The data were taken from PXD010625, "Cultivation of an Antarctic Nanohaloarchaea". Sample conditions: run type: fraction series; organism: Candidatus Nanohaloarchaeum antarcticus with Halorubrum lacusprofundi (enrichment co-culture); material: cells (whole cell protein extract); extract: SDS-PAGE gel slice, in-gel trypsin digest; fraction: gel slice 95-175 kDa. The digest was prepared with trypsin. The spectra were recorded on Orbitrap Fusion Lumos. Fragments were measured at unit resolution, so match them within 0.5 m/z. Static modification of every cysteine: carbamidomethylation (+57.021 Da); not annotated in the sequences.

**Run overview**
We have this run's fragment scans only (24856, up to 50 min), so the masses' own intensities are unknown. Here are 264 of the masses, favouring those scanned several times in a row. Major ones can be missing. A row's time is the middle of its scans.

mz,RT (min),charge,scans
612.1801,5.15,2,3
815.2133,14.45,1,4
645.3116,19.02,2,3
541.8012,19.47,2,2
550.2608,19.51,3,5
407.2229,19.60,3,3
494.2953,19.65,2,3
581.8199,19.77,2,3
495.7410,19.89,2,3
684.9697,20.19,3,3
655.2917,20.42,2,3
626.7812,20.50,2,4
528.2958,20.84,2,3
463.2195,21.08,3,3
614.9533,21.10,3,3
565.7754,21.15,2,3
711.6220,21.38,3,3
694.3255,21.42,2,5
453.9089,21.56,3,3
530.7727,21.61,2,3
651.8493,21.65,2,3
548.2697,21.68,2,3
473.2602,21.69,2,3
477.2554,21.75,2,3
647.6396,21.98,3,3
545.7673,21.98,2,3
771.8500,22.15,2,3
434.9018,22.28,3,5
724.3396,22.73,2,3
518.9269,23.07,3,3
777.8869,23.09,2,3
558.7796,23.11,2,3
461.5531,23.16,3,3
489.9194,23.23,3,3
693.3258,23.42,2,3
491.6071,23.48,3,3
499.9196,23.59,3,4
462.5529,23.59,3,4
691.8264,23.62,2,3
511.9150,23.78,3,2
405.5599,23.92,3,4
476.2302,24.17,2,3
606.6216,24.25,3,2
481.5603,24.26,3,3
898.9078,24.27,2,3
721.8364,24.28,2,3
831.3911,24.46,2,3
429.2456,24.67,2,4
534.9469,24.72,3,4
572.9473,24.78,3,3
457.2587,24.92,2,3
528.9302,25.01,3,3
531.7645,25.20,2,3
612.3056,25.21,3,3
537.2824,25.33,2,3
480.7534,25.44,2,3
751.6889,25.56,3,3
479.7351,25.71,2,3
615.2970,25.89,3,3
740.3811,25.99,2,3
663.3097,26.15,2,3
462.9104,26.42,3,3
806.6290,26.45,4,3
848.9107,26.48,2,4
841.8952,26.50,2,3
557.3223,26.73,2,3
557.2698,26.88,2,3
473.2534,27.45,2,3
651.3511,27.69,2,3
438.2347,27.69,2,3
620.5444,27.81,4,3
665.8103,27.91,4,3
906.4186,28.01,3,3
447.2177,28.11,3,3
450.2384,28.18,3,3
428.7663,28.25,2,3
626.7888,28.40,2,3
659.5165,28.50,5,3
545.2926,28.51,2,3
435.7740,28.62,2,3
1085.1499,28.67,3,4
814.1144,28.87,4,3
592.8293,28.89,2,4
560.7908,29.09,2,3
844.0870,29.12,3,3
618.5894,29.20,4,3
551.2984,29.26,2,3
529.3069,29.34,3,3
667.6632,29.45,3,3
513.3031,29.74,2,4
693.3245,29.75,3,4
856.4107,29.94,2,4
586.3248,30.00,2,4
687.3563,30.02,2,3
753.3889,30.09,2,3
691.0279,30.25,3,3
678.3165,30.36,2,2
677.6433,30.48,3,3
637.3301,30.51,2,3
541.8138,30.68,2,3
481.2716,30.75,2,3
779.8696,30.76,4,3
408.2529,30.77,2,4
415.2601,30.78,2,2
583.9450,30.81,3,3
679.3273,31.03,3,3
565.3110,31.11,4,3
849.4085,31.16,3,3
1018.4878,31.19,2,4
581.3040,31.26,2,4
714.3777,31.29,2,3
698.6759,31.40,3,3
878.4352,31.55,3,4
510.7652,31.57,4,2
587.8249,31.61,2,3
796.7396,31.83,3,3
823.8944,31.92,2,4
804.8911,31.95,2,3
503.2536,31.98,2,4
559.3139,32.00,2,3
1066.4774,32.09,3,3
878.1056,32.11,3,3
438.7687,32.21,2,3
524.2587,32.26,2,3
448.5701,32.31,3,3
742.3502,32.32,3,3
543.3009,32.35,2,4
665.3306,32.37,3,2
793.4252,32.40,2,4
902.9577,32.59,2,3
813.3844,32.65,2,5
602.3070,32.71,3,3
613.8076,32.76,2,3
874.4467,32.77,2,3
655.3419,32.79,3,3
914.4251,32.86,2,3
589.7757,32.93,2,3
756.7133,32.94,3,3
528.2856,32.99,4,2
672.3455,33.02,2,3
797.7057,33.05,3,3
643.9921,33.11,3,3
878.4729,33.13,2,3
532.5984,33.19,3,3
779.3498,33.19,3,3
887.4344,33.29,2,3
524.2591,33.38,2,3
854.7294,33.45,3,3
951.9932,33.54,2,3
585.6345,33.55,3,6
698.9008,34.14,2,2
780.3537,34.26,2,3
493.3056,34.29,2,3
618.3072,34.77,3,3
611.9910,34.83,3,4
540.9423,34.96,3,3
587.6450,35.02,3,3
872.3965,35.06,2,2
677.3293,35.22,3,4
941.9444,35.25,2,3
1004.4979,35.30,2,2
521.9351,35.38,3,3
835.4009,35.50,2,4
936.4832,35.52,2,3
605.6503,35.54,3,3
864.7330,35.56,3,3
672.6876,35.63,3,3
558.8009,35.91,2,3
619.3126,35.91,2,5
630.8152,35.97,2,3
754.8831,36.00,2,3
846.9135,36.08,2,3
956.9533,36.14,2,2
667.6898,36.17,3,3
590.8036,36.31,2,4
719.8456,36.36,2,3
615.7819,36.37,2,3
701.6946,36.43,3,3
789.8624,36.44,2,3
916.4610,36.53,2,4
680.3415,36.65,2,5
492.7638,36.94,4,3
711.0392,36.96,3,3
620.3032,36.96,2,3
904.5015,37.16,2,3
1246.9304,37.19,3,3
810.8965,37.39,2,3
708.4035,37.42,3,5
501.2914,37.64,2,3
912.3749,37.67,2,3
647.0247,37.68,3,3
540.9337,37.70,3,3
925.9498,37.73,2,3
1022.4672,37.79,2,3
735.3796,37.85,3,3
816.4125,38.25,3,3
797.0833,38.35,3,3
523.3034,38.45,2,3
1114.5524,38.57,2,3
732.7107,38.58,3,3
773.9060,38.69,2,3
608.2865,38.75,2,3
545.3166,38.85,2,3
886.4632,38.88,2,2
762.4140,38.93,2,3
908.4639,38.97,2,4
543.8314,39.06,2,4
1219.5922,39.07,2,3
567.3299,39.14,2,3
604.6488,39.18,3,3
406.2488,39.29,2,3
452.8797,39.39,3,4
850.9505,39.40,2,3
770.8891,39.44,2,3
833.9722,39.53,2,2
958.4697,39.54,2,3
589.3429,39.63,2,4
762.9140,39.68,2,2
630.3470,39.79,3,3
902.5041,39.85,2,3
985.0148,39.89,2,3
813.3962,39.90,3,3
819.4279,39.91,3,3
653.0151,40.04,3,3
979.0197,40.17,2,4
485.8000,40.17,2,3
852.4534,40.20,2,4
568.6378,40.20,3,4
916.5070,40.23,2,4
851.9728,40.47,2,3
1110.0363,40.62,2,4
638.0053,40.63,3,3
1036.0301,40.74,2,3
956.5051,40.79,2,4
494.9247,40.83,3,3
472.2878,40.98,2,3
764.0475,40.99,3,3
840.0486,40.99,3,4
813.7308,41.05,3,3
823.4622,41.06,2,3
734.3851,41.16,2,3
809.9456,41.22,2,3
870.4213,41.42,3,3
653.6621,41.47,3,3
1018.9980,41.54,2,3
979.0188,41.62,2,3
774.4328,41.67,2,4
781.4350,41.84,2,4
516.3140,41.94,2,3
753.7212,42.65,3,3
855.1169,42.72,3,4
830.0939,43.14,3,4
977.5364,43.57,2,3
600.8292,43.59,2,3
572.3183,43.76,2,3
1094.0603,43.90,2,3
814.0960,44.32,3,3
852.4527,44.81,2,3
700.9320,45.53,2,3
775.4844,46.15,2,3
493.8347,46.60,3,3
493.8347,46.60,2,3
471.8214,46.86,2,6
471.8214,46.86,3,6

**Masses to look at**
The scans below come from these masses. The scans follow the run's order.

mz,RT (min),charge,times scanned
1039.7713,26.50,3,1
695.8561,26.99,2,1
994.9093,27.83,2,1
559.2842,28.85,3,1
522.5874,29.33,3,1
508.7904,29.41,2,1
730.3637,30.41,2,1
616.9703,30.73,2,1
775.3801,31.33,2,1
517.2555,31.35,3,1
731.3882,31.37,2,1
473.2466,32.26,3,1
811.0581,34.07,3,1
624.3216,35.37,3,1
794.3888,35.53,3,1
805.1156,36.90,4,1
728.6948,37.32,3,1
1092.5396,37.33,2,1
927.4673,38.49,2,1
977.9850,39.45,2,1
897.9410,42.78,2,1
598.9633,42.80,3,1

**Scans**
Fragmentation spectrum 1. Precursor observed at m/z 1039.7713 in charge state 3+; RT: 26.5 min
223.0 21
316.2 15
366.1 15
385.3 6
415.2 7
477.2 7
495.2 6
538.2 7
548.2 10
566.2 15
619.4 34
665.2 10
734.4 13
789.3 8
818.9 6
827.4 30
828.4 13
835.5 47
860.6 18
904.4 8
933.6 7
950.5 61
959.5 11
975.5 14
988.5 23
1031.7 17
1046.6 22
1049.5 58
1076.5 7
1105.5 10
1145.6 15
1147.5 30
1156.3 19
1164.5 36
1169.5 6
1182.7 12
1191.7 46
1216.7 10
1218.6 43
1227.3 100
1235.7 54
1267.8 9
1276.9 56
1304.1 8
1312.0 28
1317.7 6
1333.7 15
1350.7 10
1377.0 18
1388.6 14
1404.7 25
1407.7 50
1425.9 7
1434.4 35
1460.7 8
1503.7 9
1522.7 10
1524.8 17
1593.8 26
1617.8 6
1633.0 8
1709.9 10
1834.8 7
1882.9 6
Interpreted peaks: 619.4 = y(6) | 734.4 = y(7) +D | 835.5 = y(8) +T | 950.5 = y(9) +D | 1049.5 = y(10) +V | 1164.5 = y(11) +D | 1235.7 = y(12) +A | 1350.7 = y(13) +D | 1407.7 = y(14) +G | 1522.7 = y(15) +D | 1593.8 = y(16) +A | 1105.5 = y(21)^2+ | 1156.3 = y(22)^2+ +T | 1191.7 = y(23)^2+ +A | 1227.3 = y(24)^2+ +A | 1276.9 = y(25)^2+ +V | 1312.0 = y(26)^2+ +A | 1377.0 = y(27)^2+ +E | 1434.4 = y(28)^2+ +D | 366.1 = b(3) +SYD | 495.2 = b(4) +E | 566.2 = b(5) +A | 665.2 = b(6) +V | 1524.8 = b(14) | 1882.9 = b(18) | 1333.7 = y(13)-NH3 | 1182.7 = y(23)-H2O^2+ | 1267.8 = y(25)-H2O^2+ | 477.2 = b(4)-H2O | 548.2 = b(5)-H2O | 538.2 = a(5)
Suggested sequence: SYDEAVAATERSEDADGDADVDTDTTAGNR
Confidence: 0.99
Not ruled out: none in contention

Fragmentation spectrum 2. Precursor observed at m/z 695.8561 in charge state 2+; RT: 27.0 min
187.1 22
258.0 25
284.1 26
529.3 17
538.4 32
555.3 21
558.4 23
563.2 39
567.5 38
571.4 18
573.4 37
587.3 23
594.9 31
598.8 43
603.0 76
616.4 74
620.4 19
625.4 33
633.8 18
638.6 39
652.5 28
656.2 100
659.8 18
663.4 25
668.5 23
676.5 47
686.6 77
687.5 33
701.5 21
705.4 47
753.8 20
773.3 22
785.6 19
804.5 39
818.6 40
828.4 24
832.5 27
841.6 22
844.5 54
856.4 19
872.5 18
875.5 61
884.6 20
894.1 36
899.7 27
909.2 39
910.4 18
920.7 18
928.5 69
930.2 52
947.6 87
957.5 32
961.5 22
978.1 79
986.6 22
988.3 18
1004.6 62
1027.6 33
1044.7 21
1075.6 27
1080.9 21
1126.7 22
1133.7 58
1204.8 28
Interpreted peaks: 563.2 = y(5) | 676.5 = y(6) +I | 804.5 = y(7) +K | 875.5 = y(8) +A | 1004.6 = y(9) +E | 1133.7 = y(10) +E | 567.5 = y(10)^2+ | 1204.8 = y(11) +A | 603.0 = y(11)^2+ | 638.6 = y(12)^2+ +A | 187.1 = b(2) +DA | 587.3 = b(6) | 828.4 = b(8) +KI | 957.5 = b(9) +E | 986.6 = y(9)-H2O | 558.4 = y(10)-H2O^2+ | 686.6 = precursor-H2O^2+
Suggested sequence: DAAEEAKIELSSK
Confidence: 0.99
Not ruled out: none in contention

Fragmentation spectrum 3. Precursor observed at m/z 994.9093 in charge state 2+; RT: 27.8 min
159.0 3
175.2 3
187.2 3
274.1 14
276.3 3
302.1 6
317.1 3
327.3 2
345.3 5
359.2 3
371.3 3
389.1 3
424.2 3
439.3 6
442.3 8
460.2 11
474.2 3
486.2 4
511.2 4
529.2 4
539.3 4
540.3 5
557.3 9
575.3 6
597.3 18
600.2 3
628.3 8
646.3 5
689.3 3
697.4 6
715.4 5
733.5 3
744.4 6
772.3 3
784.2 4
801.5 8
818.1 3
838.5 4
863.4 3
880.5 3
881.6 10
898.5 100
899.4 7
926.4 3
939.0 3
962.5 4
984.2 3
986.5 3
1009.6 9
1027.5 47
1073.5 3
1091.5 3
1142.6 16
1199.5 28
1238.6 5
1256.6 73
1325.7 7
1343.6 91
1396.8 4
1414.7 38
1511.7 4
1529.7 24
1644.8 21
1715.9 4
Interpreted peaks: 175.2 = y(1) +R | 276.3 = y(2) +T | 439.3 = y(3) +Y | 540.3 = y(4) +T | 597.3 = y(5) +G | 744.4 = y(6) +F | 801.5 = y(7) +G | 898.5 = y(8) +P | 1027.5 = y(9) +E | 1142.6 = y(10) +D | 1199.5 = y(11) +G | 1256.6 = y(12) +G | 1343.6 = y(13) +S | 1414.7 = y(14) +A | 1529.7 = y(15) +D | 1644.8 = y(16) +D | 1715.9 = y(17) +A | 159.0 = b(2) +TG | 274.1 = b(3) +D | 345.3 = b(4) +A | 460.2 = b(5) +D | 575.3 = b(6) +D | 646.3 = b(7) +A | 733.5 = b(8) +S | 962.5 = b(11) +GGD | 1091.5 = b(12) +E | 880.5 = y(8)-H2O | 881.6 = y(8)-NH3 | 1009.6 = y(9)-H2O | 1238.6 = y(12)-H2O | 1325.7 = y(13)-H2O | 1396.8 = y(14)-H2O | 1511.7 = y(15)-H2O | 327.3 = b(4)-H2O | 442.3 = b(5)-H2O | 557.3 = b(6)-H2O | 628.3 = b(7)-H2O | 715.4 = b(8)-H2O | 772.3 = b(9)-H2O | 1073.5 = b(12)-H2O | 899.4 = y(8) iso1
Suggested sequence: TGDADDASGGDEPGFGTYTR
Confidence: 0.99
Not ruled out: none in contention

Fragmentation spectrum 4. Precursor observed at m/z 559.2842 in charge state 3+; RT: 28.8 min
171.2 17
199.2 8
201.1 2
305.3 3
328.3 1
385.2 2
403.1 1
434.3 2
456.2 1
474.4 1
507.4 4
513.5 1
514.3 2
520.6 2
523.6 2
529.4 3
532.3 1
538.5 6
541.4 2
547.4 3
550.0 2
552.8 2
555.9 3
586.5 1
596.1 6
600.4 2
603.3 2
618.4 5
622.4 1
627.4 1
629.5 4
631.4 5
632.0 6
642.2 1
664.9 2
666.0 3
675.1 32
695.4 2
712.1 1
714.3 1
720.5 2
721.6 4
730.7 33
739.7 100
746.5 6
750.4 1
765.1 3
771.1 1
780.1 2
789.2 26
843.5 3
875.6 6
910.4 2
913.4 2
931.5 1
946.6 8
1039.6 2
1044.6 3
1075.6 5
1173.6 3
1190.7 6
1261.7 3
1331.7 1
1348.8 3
Interpreted peaks: 305.3 = y(3) +SAK | 547.4 = y(5) +LE | 618.4 = y(6) +A | 746.5 = y(7) +K | 875.6 = y(8) +E | 946.6 = y(9) +A | 1075.6 = y(10) +E | 538.5 = y(10)^2+ | 1190.7 = y(11) +D | 596.1 = y(11)^2+ | 1261.7 = y(12) +A | 631.4 = y(12)^2+ | 1348.8 = y(13) +S | 675.1 = y(13)^2+ | 739.7 = y(14)^2+ +E | 789.2 = y(15)^2+ +V | 199.2 = b(2) +VV | 1173.6 = y(11)-NH3 | 666.0 = y(13)-H2O^2+ | 171.2 = a(2)
Suggested sequence: VVESADEAEKALESAK
Confidence: 0.99
Not ruled out: none in contention

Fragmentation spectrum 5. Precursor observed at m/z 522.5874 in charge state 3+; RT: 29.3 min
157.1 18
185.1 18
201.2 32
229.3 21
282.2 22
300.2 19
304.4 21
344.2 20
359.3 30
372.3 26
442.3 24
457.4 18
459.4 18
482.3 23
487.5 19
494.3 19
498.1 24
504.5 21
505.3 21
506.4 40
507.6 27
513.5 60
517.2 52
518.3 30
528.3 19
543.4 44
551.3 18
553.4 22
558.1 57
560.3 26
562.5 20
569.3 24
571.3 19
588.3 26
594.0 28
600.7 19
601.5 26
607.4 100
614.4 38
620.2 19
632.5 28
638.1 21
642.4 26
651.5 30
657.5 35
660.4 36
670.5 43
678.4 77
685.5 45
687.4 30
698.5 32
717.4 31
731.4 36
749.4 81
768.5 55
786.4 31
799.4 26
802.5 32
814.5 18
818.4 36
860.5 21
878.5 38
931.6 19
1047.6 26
Interpreted peaks: 359.3 = y(3) +IAR | 506.4 = y(4) +M[Oxidation] | 607.4 = y(5) +T | 304.4 = y(5)^2+ | 678.4 = y(6) +A | 749.4 = y(7) +A | 878.5 = y(8) +E | 201.2 = b(2) +EA | 300.2 = b(3) +V | 157.1 = y(1)-H2O | 282.2 = b(3)-H2O | 799.4 = b(8)-H2O | 687.4 = b(14)-H2O^2+ | 569.3 = y(11)^2+ or b(6)-H2O
Suggested sequence: EAVESATEAATM[Oxidation]IAR
Confidence: 0.99
Not ruled out: none in contention

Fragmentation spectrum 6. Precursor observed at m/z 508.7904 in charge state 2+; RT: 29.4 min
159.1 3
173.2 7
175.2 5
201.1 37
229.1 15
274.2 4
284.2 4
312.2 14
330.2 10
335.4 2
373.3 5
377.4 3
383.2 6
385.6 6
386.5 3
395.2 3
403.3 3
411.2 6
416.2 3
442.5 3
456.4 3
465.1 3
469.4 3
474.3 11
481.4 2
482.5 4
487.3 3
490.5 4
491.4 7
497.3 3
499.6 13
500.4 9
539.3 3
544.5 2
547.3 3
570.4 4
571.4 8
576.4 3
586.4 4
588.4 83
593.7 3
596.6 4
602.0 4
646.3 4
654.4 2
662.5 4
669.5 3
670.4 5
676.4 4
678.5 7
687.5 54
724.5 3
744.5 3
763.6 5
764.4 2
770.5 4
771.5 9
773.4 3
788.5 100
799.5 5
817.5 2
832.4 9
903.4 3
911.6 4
Interpreted peaks: 175.2 = y(1) +R | 274.2 = y(2) +V | 373.3 = y(3) +V | 474.3 = y(4) +T | 588.4 = y(5) +N | 687.5 = y(6) +V | 788.5 = y(7) +T | 229.1 = b(2) +DL | 330.2 = b(3) +T | 570.4 = y(5)-H2O | 571.4 = y(5)-NH3 | 669.5 = y(6)-H2O | 670.4 = y(6)-NH3 | 770.5 = y(7)-H2O | 771.5 = y(7)-NH3 | 312.2 = b(3)-H2O | 411.2 = b(4)-H2O | 201.1 = a(2) | 499.6 = precursor-H2O^2+
Suggested sequence: DLTVNTVVR
Confidence: 0.99
Not ruled out: none in contention

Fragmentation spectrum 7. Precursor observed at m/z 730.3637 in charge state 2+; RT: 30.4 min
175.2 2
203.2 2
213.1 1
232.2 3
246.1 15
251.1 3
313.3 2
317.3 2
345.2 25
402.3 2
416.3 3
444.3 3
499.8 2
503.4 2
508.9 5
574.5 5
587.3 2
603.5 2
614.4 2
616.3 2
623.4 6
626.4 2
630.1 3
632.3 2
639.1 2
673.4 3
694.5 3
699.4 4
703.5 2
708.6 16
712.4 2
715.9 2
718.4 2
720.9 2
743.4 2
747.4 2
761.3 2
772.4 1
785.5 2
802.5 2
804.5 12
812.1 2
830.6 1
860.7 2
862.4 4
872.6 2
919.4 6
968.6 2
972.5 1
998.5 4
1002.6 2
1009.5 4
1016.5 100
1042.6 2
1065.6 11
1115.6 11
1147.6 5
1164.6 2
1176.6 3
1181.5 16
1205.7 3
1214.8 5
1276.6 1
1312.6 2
Interpreted peaks: 232.2 = y(2) +GR | 804.5 = y(8) | 919.4 = y(9) +D | 1016.5 = y(10) +P | 508.9 = y(10)^2+ | 1115.6 = y(11) +V | 1214.8 = y(12) +V | 246.1 = b(2) +MN | 345.2 = b(3) +V | 444.3 = b(4) +V | 998.5 = y(10)-H2O | 416.3 = a(4)
Suggested sequence: MNVVPDTSAVVDGR
Confidence: 0.99
Not ruled out: none in contention

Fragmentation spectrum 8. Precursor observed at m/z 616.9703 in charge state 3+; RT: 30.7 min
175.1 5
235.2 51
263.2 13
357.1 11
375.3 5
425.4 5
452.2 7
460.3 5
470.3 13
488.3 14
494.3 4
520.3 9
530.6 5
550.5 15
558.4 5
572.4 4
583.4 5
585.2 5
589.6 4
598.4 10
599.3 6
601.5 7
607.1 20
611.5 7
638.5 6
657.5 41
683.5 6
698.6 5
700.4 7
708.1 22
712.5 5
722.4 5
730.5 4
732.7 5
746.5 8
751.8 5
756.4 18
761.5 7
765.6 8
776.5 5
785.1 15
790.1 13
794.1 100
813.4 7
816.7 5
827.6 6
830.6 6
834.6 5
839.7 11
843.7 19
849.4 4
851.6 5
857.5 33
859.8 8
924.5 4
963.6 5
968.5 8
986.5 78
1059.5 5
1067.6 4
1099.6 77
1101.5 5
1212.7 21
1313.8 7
Interpreted peaks: 175.1 = y(1) +R | 520.3 = y(4) +ETD | 756.4 = y(6) +VH | 857.5 = y(7) +T | 986.5 = y(8) +E | 1099.6 = y(9) +I | 550.5 = y(9)^2+ | 1212.7 = y(10) +L | 607.1 = y(10)^2+ | 1313.8 = y(11) +T | 708.1 = y(12)^2+ +T | 765.6 = y(13)^2+ +D | 794.1 = y(14)^2+ +G | 843.7 = y(15)^2+ +V | 263.2 = b(2) +YV | 968.5 = y(8)-H2O | 785.1 = y(14)-H2O^2+ | 235.2 = a(2) | 657.5 = y(11)^2+ or y(5)
Suggested sequence: YVGDTTLIETVHETDR
Confidence: 0.99
Not ruled out: none in contention

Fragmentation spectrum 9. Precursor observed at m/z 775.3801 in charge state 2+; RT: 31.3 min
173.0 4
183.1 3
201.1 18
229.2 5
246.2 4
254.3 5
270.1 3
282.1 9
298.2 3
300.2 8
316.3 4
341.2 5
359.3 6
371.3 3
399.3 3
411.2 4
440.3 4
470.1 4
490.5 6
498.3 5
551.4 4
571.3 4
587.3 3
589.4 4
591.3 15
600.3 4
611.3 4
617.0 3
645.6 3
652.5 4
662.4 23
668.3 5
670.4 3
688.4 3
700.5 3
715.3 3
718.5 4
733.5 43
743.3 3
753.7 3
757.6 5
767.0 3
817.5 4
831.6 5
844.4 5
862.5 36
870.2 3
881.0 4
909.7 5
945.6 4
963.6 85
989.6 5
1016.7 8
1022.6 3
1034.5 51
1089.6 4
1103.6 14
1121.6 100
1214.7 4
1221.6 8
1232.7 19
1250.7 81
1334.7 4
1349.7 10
Compared with scan 5, the neutral mass is about 15.99 Da lighter. The peaks in common include that scan's b(2), b(3) and y(3). Moved by the same mass: that scan's y(5) to 591.3, y(6) to 662.4, y(7) to 733.5, y(8) to 862.5.
Interpreted peaks: 246.2 = y(2) +AR | 359.3 = y(3) +I | 591.3 = y(5) +TM | 662.4 = y(6) +A | 733.5 = y(7) +A | 862.5 = y(8) +E | 963.6 = y(9) +T | 1034.5 = y(10) +A | 1121.6 = y(11) +S | 1250.7 = y(12) +E | 1349.7 = y(13) +V | 201.1 = b(2) +EA | 300.2 = b(3) +V | 587.3 = b(6) +ESA | 688.4 = b(7) +T | 817.5 = b(8) +E | 229.2 = y(2)-NH3 | 341.2 = y(3)-H2O | 844.4 = y(8)-H2O | 945.6 = y(9)-H2O | 1016.7 = y(10)-H2O | 1103.6 = y(11)-H2O | 1232.7 = y(12)-H2O | 183.1 = b(2)-H2O | 282.1 = b(3)-H2O | 411.2 = b(4)-H2O | 498.3 = b(5)-H2O | 670.4 = b(7)-H2O
Suggested sequence: EAVESATEAATMIAR
Confidence: 0.99
Not ruled out: none in contention

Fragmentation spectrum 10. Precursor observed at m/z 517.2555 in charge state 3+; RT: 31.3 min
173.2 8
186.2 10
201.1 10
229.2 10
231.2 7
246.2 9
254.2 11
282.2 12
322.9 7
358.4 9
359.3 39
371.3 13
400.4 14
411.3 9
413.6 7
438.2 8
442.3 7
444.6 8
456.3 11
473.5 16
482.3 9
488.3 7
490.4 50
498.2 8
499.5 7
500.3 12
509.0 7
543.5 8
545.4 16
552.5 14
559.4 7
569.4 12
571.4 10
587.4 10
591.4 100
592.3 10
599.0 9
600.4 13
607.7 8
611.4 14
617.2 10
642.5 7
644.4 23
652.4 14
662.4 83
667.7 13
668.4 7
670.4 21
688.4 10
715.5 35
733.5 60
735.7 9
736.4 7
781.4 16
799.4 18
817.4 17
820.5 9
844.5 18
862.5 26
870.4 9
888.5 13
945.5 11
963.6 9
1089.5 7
The same neutral mass as scan 9, in a different charge state and at about the same time. Shared peaks include scan 9's b(8), y(2), y(3), y(5), y(6), y(7), y(8) and y(9).
Interpreted peaks: 246.2 = y(2) +AR | 359.3 = y(3) +I | 490.4 = y(4) +M | 591.4 = y(5) +T | 662.4 = y(6) +A | 733.5 = y(7) +A | 862.5 = y(8) +E | 963.6 = y(9) +T | 482.3 = y(9)^2+ | 201.1 = b(2) +EA | 688.4 = b(7) | 817.4 = b(8) +E | 888.5 = b(9) +A | 229.2 = y(2)-NH3 | 358.4 = y(7)-H2O^2+ | 844.5 = y(8)-H2O | 945.5 = y(9)-H2O | 509.0 = y(10)-H2O^2+ | 552.5 = y(11)-H2O^2+ | 282.2 = b(3)-H2O | 411.3 = b(4)-H2O | 498.2 = b(5)-H2O | 569.4 = b(6)-H2O | 670.4 = b(7)-H2O | 799.4 = b(8)-H2O | 400.4 = b(8)-H2O^2+ | 173.2 = a(2) | 488.3 = a(5) | 559.4 = a(6) | 587.4 = b(6) or b(12)-H2O^2+ | 592.3 = y(5) iso1
Suggested sequence: EAVESATEAATMIAR
Confidence: 0.99
Not ruled out: none in contention

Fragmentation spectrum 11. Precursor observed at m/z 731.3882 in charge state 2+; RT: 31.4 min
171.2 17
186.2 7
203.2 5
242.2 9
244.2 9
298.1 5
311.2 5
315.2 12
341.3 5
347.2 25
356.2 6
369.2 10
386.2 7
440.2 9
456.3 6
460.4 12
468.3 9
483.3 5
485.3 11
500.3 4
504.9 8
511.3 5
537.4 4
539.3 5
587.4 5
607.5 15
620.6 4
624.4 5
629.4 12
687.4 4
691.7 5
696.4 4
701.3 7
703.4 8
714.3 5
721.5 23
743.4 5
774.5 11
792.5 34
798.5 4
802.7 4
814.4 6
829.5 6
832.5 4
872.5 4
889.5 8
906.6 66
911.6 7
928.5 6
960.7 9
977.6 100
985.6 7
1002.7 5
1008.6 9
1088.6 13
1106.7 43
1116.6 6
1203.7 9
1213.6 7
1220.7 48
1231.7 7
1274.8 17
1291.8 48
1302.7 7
Interpreted peaks: 347.2 = y(3) +SIK | 460.4 = y(4) +I | 607.5 = y(5) +F | 721.5 = y(6) +N | 792.5 = y(7) +A | 906.6 = y(8) +N | 977.6 = y(9) +A | 1106.7 = y(10) +E | 1220.7 = y(11) +N | 1291.8 = y(12) +A | 171.2 = b(2) +AV | 242.2 = b(3) +A | 356.2 = b(4) +N | 485.3 = b(5) +E | 703.4 = y(6)-H2O | 774.5 = y(7)-H2O | 889.5 = y(8)-NH3 | 960.7 = y(9)-NH3 | 1088.6 = y(10)-H2O | 1203.7 = y(11)-NH3 | 1274.8 = y(12)-NH3 | 468.3 = b(5)-NH3 | 539.3 = b(6)-NH3 | 985.6 = b(10)-NH3
Suggested sequence: AVANEANANFISIK
Confidence: 0.99
Not ruled out: none in contention

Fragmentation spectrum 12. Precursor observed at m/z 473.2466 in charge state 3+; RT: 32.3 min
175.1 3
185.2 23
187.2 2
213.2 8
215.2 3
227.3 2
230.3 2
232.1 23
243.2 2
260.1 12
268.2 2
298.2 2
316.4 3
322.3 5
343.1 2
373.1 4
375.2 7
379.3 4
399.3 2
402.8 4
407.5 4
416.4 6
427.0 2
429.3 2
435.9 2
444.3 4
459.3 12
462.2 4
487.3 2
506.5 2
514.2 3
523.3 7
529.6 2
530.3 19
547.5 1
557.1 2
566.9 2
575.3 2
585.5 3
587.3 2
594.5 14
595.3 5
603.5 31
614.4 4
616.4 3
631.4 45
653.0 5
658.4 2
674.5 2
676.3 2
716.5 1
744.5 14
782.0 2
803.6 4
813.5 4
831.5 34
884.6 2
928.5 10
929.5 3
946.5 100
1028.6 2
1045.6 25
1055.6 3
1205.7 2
Interpreted peaks: 175.1 = y(1) +R | 322.3 = y(2) +F | 459.3 = y(3) +H | 530.3 = y(4) +A | 631.4 = y(5) +T | 744.5 = y(6) +L | 831.5 = y(7) +S | 416.4 = y(7)^2+ | 946.5 = y(8) +D | 1045.6 = y(9) +V | 523.3 = y(9)^2+ | 603.5 = y(10)^2+ +C | 653.0 = y(11)^2+ +V | 213.2 = b(2) +IV | 373.1 = b(3) +C | 587.3 = b(5) +VD | 674.5 = b(6) +S | 813.5 = y(7)-H2O | 928.5 = y(8)-H2O | 1028.6 = y(9)-NH3 | 594.5 = y(10)-H2O^2+ | 185.2 = a(2) | 444.3 = a(4)
Suggested sequence: IVCVDSLTAHFR
Confidence: 0.99
Not ruled out: none in contention

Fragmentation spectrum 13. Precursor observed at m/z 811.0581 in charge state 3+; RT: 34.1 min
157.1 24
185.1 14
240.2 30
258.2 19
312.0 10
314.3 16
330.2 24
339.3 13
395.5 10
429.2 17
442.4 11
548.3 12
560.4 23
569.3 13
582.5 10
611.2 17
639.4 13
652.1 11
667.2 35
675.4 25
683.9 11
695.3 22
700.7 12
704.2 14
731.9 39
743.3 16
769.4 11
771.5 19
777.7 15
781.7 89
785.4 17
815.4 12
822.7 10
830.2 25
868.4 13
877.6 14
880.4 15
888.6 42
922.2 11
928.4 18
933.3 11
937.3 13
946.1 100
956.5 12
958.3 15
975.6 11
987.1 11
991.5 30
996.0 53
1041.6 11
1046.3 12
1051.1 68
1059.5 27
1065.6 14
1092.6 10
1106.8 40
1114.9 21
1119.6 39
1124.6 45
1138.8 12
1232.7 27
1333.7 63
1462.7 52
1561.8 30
Interpreted peaks: 560.4 = y(5) | 675.4 = y(6) +D | 877.6 = y(8) +SD | 991.5 = y(9) +N | 1119.6 = y(10) +Q | 1232.7 = y(11) +I | 1333.7 = y(12) +T | 667.2 = y(12)^2+ | 1462.7 = y(13) +E | 731.9 = y(13)^2+ | 1561.8 = y(14) +V | 781.7 = y(14)^2+ | 888.6 = y(16)^2+ +DV | 946.1 = y(17)^2+ +D | 1059.5 = y(19)^2+ +QV | 185.1 = b(2) +AL | 314.3 = b(3) +E | 771.5 = b(7) | 639.4 = b(6)-NH3
Suggested sequence: ALEQVDDVVETIQNSDDRDAAK
Confidence: 0.99
Not ruled out: none in contention

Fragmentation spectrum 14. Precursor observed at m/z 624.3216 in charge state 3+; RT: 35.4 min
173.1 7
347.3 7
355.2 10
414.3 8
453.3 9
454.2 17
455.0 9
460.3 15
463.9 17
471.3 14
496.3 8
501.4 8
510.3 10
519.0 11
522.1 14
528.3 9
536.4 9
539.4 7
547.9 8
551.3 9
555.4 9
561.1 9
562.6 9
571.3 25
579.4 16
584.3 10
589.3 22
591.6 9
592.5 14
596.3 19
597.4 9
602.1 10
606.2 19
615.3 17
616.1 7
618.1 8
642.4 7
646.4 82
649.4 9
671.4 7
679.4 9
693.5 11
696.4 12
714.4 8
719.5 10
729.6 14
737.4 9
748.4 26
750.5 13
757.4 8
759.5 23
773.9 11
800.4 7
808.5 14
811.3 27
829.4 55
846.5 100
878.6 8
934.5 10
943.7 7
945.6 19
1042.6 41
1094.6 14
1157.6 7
Interpreted peaks: 347.3 = y(3) +ATR | 460.3 = y(4) +L | 589.3 = y(5) +E | 646.4 = y(6) +G | 759.5 = y(7) +L | 846.5 = y(8) +S | 945.6 = y(9) +V | 1042.6 = y(10) +P | 522.1 = y(10)^2+ | 1157.6 = y(11) +D | 579.4 = y(11)^2+ | 750.5 = y(15)^2+ | 471.3 = b(5) | 528.3 = b(6) +G | 615.3 = b(7) +S | 714.4 = b(8) +V | 829.4 = b(9) +D | 463.9 = b(10)^2+ +P | 571.3 = y(5)-H2O | 355.2 = b(4)-NH3 | 453.3 = b(5)-H2O | 454.2 = b(5)-NH3 | 510.3 = b(6)-H2O | 696.4 = b(8)-H2O | 811.3 = b(9)-H2O | 547.9 = b(12)-H2O^2+ | 616.1 = b(7) iso1
Suggested sequence: QGDAVGSVDPVSLGELATR
Confidence: 0.99
Not ruled out: none in contention

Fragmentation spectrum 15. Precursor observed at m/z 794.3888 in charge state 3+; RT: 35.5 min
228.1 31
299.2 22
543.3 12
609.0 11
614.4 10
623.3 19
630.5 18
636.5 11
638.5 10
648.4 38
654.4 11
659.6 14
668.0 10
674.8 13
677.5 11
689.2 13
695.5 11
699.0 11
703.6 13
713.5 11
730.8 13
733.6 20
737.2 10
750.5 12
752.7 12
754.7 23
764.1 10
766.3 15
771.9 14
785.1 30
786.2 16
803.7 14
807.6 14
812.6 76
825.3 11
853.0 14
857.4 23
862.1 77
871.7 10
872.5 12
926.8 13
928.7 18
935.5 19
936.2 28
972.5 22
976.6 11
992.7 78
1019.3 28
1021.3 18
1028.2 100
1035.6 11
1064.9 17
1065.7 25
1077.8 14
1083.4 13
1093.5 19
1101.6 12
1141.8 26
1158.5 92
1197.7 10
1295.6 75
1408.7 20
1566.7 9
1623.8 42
Interpreted peaks: 623.3 = y(5) | 857.4 = y(7) +AY | 972.5 = y(8) +D | 1101.6 = y(9) +E | 1158.5 = y(10) +G | 1295.6 = y(11) +H | 648.4 = y(11)^2+ | 1408.7 = y(12) +I | 1566.7 = y(14) +GT | 1623.8 = y(15) +G | 812.6 = y(15)^2+ | 862.1 = y(16)^2+ +V | 935.5 = y(17)^2+ +F | 992.7 = y(18)^2+ +N | 1028.2 = y(19)^2+ +A | 1077.8 = y(20)^2+ +V | 1141.8 = y(22)^2+ +GA | 228.1 = b(3) +VGA | 872.5 = b(10) | 853.0 = y(16)-H2O^2+
Suggested sequence: VGAVANFVGGTIHGEDAYSVFDR
Confidence: 0.99
Not ruled out: none in contention

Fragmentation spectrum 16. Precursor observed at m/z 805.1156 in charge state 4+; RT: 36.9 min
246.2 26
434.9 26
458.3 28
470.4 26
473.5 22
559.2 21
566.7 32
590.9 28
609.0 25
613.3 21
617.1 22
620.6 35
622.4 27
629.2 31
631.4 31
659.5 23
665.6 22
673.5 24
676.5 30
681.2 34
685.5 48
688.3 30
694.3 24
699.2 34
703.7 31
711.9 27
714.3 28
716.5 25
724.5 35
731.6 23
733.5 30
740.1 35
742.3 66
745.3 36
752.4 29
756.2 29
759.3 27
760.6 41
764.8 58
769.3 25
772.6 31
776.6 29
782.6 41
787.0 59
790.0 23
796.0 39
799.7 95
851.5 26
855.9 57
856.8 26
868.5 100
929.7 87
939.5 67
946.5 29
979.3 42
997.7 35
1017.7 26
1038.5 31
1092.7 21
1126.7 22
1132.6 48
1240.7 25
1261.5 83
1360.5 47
Interpreted peaks: 246.2 = y(2) +AR | 458.3 = y(4) +PD | 868.5 = y(8) | 434.9 = y(8)^2+ | 939.5 = y(9) +A | 470.4 = y(9)^2+ | 1038.5 = y(10) +V | 1240.7 = y(12) +DS | 685.5 = y(13)^2+ +E | 799.7 = y(15)^2+ +DL | 855.9 = y(16)^2+ +L | 929.7 = y(17)^2+ +F | 979.3 = y(18)^2+ +V | 629.2 = b(6) | 946.5 = b(9) +DSD | 566.7 = b(11)^2+ +AD | 1261.5 = b(12) +E | 631.4 = b(12)^2+ | 1360.5 = b(13) +V | 851.5 = y(8)-NH3
Suggested sequence: MMHSAADSDADEVFLDLEDSVAPNAKPDAR
Confidence: 0.99
Not ruled out: none in contention

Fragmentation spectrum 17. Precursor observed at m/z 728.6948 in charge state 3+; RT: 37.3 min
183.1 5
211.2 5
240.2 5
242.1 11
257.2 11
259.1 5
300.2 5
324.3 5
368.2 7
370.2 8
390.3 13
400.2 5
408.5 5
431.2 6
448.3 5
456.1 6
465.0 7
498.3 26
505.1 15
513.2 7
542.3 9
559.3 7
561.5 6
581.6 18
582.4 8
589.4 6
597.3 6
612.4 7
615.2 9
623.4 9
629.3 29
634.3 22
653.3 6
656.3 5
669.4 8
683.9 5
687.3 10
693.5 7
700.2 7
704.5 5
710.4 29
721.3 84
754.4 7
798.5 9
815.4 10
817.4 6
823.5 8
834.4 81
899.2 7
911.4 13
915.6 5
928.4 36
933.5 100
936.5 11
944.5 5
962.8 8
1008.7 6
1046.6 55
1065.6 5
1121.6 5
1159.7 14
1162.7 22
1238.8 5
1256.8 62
Interpreted peaks: 390.3 = y(3) +SQR | 634.3 = y(5) +ED | 721.3 = y(6) +S | 834.4 = y(7) +L | 933.5 = y(8) +V | 1046.6 = y(9) +I | 1159.7 = y(10) +L | 1256.8 = y(11) +P | 242.1 = b(2) +[Acetyl]-AQ | 370.2 = b(3) +Q | 498.3 = b(4) +Q | 629.3 = b(5) +M | 928.4 = b(8) +GNQ | 513.2 = b(9)^2+ +P | 817.4 = y(7)-NH3 | 612.4 = b(5)-NH3 | 669.4 = b(6)-NH3 | 911.4 = b(8)-NH3 | 1121.6 = b(10)-NH3
Suggested sequence: [Acetyl]-AQQQMGNQPLIVLSEDSQR
Confidence: 0.99
Not ruled out: none in contention

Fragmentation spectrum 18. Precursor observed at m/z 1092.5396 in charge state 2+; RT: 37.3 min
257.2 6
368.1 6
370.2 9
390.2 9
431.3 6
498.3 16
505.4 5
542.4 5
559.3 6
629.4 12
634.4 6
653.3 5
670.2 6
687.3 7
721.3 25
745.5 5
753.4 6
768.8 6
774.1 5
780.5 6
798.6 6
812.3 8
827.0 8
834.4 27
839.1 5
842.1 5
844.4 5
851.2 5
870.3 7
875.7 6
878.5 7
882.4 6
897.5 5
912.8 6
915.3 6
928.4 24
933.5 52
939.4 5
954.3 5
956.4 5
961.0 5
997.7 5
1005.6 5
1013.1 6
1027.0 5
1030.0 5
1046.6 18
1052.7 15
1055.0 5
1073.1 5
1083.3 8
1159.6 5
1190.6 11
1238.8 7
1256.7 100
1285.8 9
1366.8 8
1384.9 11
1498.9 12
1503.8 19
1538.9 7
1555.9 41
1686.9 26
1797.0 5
The same neutral mass as scan 17, at another charge and at about the same time. Shared peaks include scan 17's y(3), y(5), y(6), y(7), y(8), y(9), y(10) and y(11).
Interpreted peaks: 390.2 = y(3) +SQR | 505.4 = y(4) +D | 634.4 = y(5) +E | 721.3 = y(6) +S | 834.4 = y(7) +L | 933.5 = y(8) +V | 1046.6 = y(9) +I | 1159.6 = y(10) +L | 1256.7 = y(11) +P | 1384.9 = y(12) +Q | 1498.9 = y(13) +N | 1555.9 = y(14) +G | 1686.9 = y(15) +M | 370.2 = b(3) +[Acetyl]-AQQ | 498.3 = b(4) +Q | 629.4 = b(5) +M | 928.4 = b(8) +GNQ | 1238.8 = y(11)-H2O | 1366.8 = y(12)-H2O | 1538.9 = y(14)-NH3 | 1797.0 = y(16)-H2O | 1027.0 = y(18)-H2O^2+
Suggested sequence: [Acetyl]-AQQQMGNQPLIVLSEDSQR
Confidence: 0.99
Not ruled out: none in contention

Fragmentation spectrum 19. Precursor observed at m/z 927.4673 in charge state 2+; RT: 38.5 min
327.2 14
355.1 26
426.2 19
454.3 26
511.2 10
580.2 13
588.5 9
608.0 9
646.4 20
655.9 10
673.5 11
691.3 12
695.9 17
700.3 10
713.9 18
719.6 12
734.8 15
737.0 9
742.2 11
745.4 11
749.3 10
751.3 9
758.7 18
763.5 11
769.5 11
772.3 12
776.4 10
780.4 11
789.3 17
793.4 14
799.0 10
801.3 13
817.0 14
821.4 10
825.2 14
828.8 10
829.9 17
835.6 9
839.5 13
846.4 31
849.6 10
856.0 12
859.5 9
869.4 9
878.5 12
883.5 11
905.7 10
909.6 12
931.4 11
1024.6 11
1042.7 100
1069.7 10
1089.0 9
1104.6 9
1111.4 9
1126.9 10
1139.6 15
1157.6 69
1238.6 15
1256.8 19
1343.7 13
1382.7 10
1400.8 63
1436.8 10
Relative to scan 14, the neutral mass is about 17.02 Da lighter. Recurring here: that scan's y(6), y(8), y(10) and y(11). Shifted by that mass: that scan's b(5) to 454.3, b(6) to 511.2.
Interpreted peaks: 646.4 = y(6) | 846.4 = y(8) +SL | 1042.7 = y(10) +PV | 1157.6 = y(11) +D | 1256.8 = y(12) +V | 1343.7 = y(13) +S | 1400.8 = y(14) +G | 355.1 = b(4) | 454.3 = b(5) +V | 511.2 = b(6) +G | 1024.6 = y(10)-H2O | 1139.6 = y(11)-H2O | 580.2 = b(7)-H2O | 327.2 = a(4) | 426.2 = a(5)
Suggested sequence: [Gln->pyro-Glu]-QGDAVGSVDPVSLGELATR
Confidence: 0.99
Not ruled out: none in contention

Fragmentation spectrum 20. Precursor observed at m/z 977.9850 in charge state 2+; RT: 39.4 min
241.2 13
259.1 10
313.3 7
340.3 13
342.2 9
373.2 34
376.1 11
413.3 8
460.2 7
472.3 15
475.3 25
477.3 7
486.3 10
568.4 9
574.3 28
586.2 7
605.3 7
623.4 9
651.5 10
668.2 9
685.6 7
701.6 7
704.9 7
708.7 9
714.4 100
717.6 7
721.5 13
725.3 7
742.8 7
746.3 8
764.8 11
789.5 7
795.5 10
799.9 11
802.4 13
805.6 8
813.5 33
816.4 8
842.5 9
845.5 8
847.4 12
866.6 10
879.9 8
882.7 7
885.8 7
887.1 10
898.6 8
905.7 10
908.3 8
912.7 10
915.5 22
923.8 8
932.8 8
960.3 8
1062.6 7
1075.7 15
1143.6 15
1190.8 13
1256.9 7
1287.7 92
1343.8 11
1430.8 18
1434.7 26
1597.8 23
Interpreted peaks: 373.2 = y(3) +PEK | 486.3 = y(4) +L | 714.4 = y(6) +PM | 813.5 = y(7) +V | 912.7 = y(8) +V | 1075.7 = y(9) +Y | 1190.8 = y(10) +D | 1287.7 = y(11) +P | 1434.7 = y(12) +F | 1597.8 = y(13) +Y | 259.1 = b(3) +GNS | 795.5 = y(7)-H2O | 241.2 = b(3)-H2O | 340.3 = b(4)-H2O
Suggested sequence: GNSVYFPDYVVPMLPEK
Confidence: 0.99
Not ruled out: none in contention

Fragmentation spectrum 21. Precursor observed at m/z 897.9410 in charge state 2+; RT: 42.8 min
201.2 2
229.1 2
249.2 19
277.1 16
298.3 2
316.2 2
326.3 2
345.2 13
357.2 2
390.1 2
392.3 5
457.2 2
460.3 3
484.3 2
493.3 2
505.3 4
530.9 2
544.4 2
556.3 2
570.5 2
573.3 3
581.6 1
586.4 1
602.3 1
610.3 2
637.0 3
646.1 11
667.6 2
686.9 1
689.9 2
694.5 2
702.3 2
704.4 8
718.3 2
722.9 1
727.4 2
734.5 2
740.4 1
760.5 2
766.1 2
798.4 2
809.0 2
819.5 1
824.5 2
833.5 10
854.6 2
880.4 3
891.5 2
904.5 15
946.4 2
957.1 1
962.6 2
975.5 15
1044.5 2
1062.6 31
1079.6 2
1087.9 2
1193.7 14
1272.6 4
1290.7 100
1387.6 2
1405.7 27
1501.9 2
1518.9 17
Interpreted peaks: 345.2 = y(3) +GLR | 460.3 = y(4) +D | 573.3 = y(5) +I | 704.4 = y(6) +M | 833.5 = y(7) +E | 904.5 = y(8) +A | 975.5 = y(9) +A | 1062.6 = y(10) +S | 1193.7 = y(11) +M | 1290.7 = y(12) +P | 646.1 = y(12)^2+ | 1405.7 = y(13) +D | 1518.9 = y(14) +L | 277.1 = b(2) +LY | 505.3 = b(4) +LD | 891.5 = b(8) | 1044.5 = y(10)-H2O | 1272.6 = y(12)-H2O | 637.0 = y(12)-H2O^2+ | 1387.6 = y(13)-H2O | 249.2 = a(2)
Suggested sequence: LYLDPMSAAEMIDGLR
Confidence: 0.99
Not ruled out: none in contention

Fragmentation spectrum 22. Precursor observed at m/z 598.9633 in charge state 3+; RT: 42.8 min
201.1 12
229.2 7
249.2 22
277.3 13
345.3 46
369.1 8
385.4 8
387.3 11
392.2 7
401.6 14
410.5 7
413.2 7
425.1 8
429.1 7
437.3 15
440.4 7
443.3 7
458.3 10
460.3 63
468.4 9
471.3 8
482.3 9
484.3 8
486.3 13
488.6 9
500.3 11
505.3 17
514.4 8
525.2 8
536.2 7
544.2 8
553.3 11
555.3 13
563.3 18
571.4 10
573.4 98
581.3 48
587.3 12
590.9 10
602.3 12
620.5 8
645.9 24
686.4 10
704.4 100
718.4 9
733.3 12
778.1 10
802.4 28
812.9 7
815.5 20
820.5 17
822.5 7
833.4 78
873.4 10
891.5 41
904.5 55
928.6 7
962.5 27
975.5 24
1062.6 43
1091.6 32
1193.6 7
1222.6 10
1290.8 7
Same neutral mass as scan 21, in a different charge state and at about the same time. Recurring here: that scan's y(6), y(7), y(8), y(9), y(10), y(11), y(12) and y(12)^2+.
Interpreted peaks: 345.3 = y(3) +GLR | 460.3 = y(4) +D | 573.4 = y(5) +I | 704.4 = y(6) +M | 833.4 = y(7) +E | 904.5 = y(8) +A | 975.5 = y(9) +A | 488.6 = y(9)^2+ | 1062.6 = y(10) +S | 1193.6 = y(11) +M | 1290.8 = y(12) +P | 645.9 = y(12)^2+ | 277.3 = b(2) +LY | 505.3 = b(4) +LD | 602.3 = b(5) +P | 733.3 = b(6) +M | 820.5 = b(7) +S | 891.5 = b(8) +A | 962.5 = b(9) +A | 1091.6 = b(10) +E | 1222.6 = b(11) +M | 443.3 = y(4)-NH3 | 555.3 = y(5)-H2O | 686.4 = y(6)-H2O | 815.5 = y(7)-H2O | 873.4 = b(8)-H2O | 437.3 = b(8)-H2O^2+ | 249.2 = a(2)
Suggested sequence: LYLDPMSAAEMIDGLR
Confidence: 0.99
Not ruled out: none in contention

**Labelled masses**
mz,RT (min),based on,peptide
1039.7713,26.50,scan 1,SYDEAVAATERSEDADGDADVDTDTTAGNR
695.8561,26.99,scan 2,DAAEEAKIELSSK
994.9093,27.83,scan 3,TGDADDASGGDEPGFGTYTR
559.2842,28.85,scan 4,VVESADEAEKALESAK
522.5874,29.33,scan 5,EAVESATEAATM[Oxidation]IAR
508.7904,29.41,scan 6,DLTVNTVVR
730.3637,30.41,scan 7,MNVVPDTSAVVDGR
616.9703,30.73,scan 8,YVGDTTLIETVHETDR
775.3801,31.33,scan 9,EAVESATEAATMIAR
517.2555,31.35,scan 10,EAVESATEAATMIAR
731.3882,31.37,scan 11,AVANEANANFISIK
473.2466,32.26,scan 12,IVCVDSLTAHFR
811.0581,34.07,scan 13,ALEQVDDVVETIQNSDDRDAAK
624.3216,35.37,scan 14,QGDAVGSVDPVSLGELATR
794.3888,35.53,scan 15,VGAVANFVGGTIHGEDAYSVFDR
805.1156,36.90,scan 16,MMHSAADSDADEVFLDLEDSVAPNAKPDAR
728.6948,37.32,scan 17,[Acetyl]-AQQQMGNQPLIVLSEDSQR
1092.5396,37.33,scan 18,[Acetyl]-AQQQMGNQPLIVLSEDSQR
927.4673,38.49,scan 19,[Gln->pyro-Glu]-QGDAVGSVDPVSLGELATR
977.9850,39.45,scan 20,GNSVYFPDYVVPMLPEK
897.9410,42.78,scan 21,LYLDPMSAAEMIDGLR
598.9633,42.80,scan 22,LYLDPMSAAEMIDGLR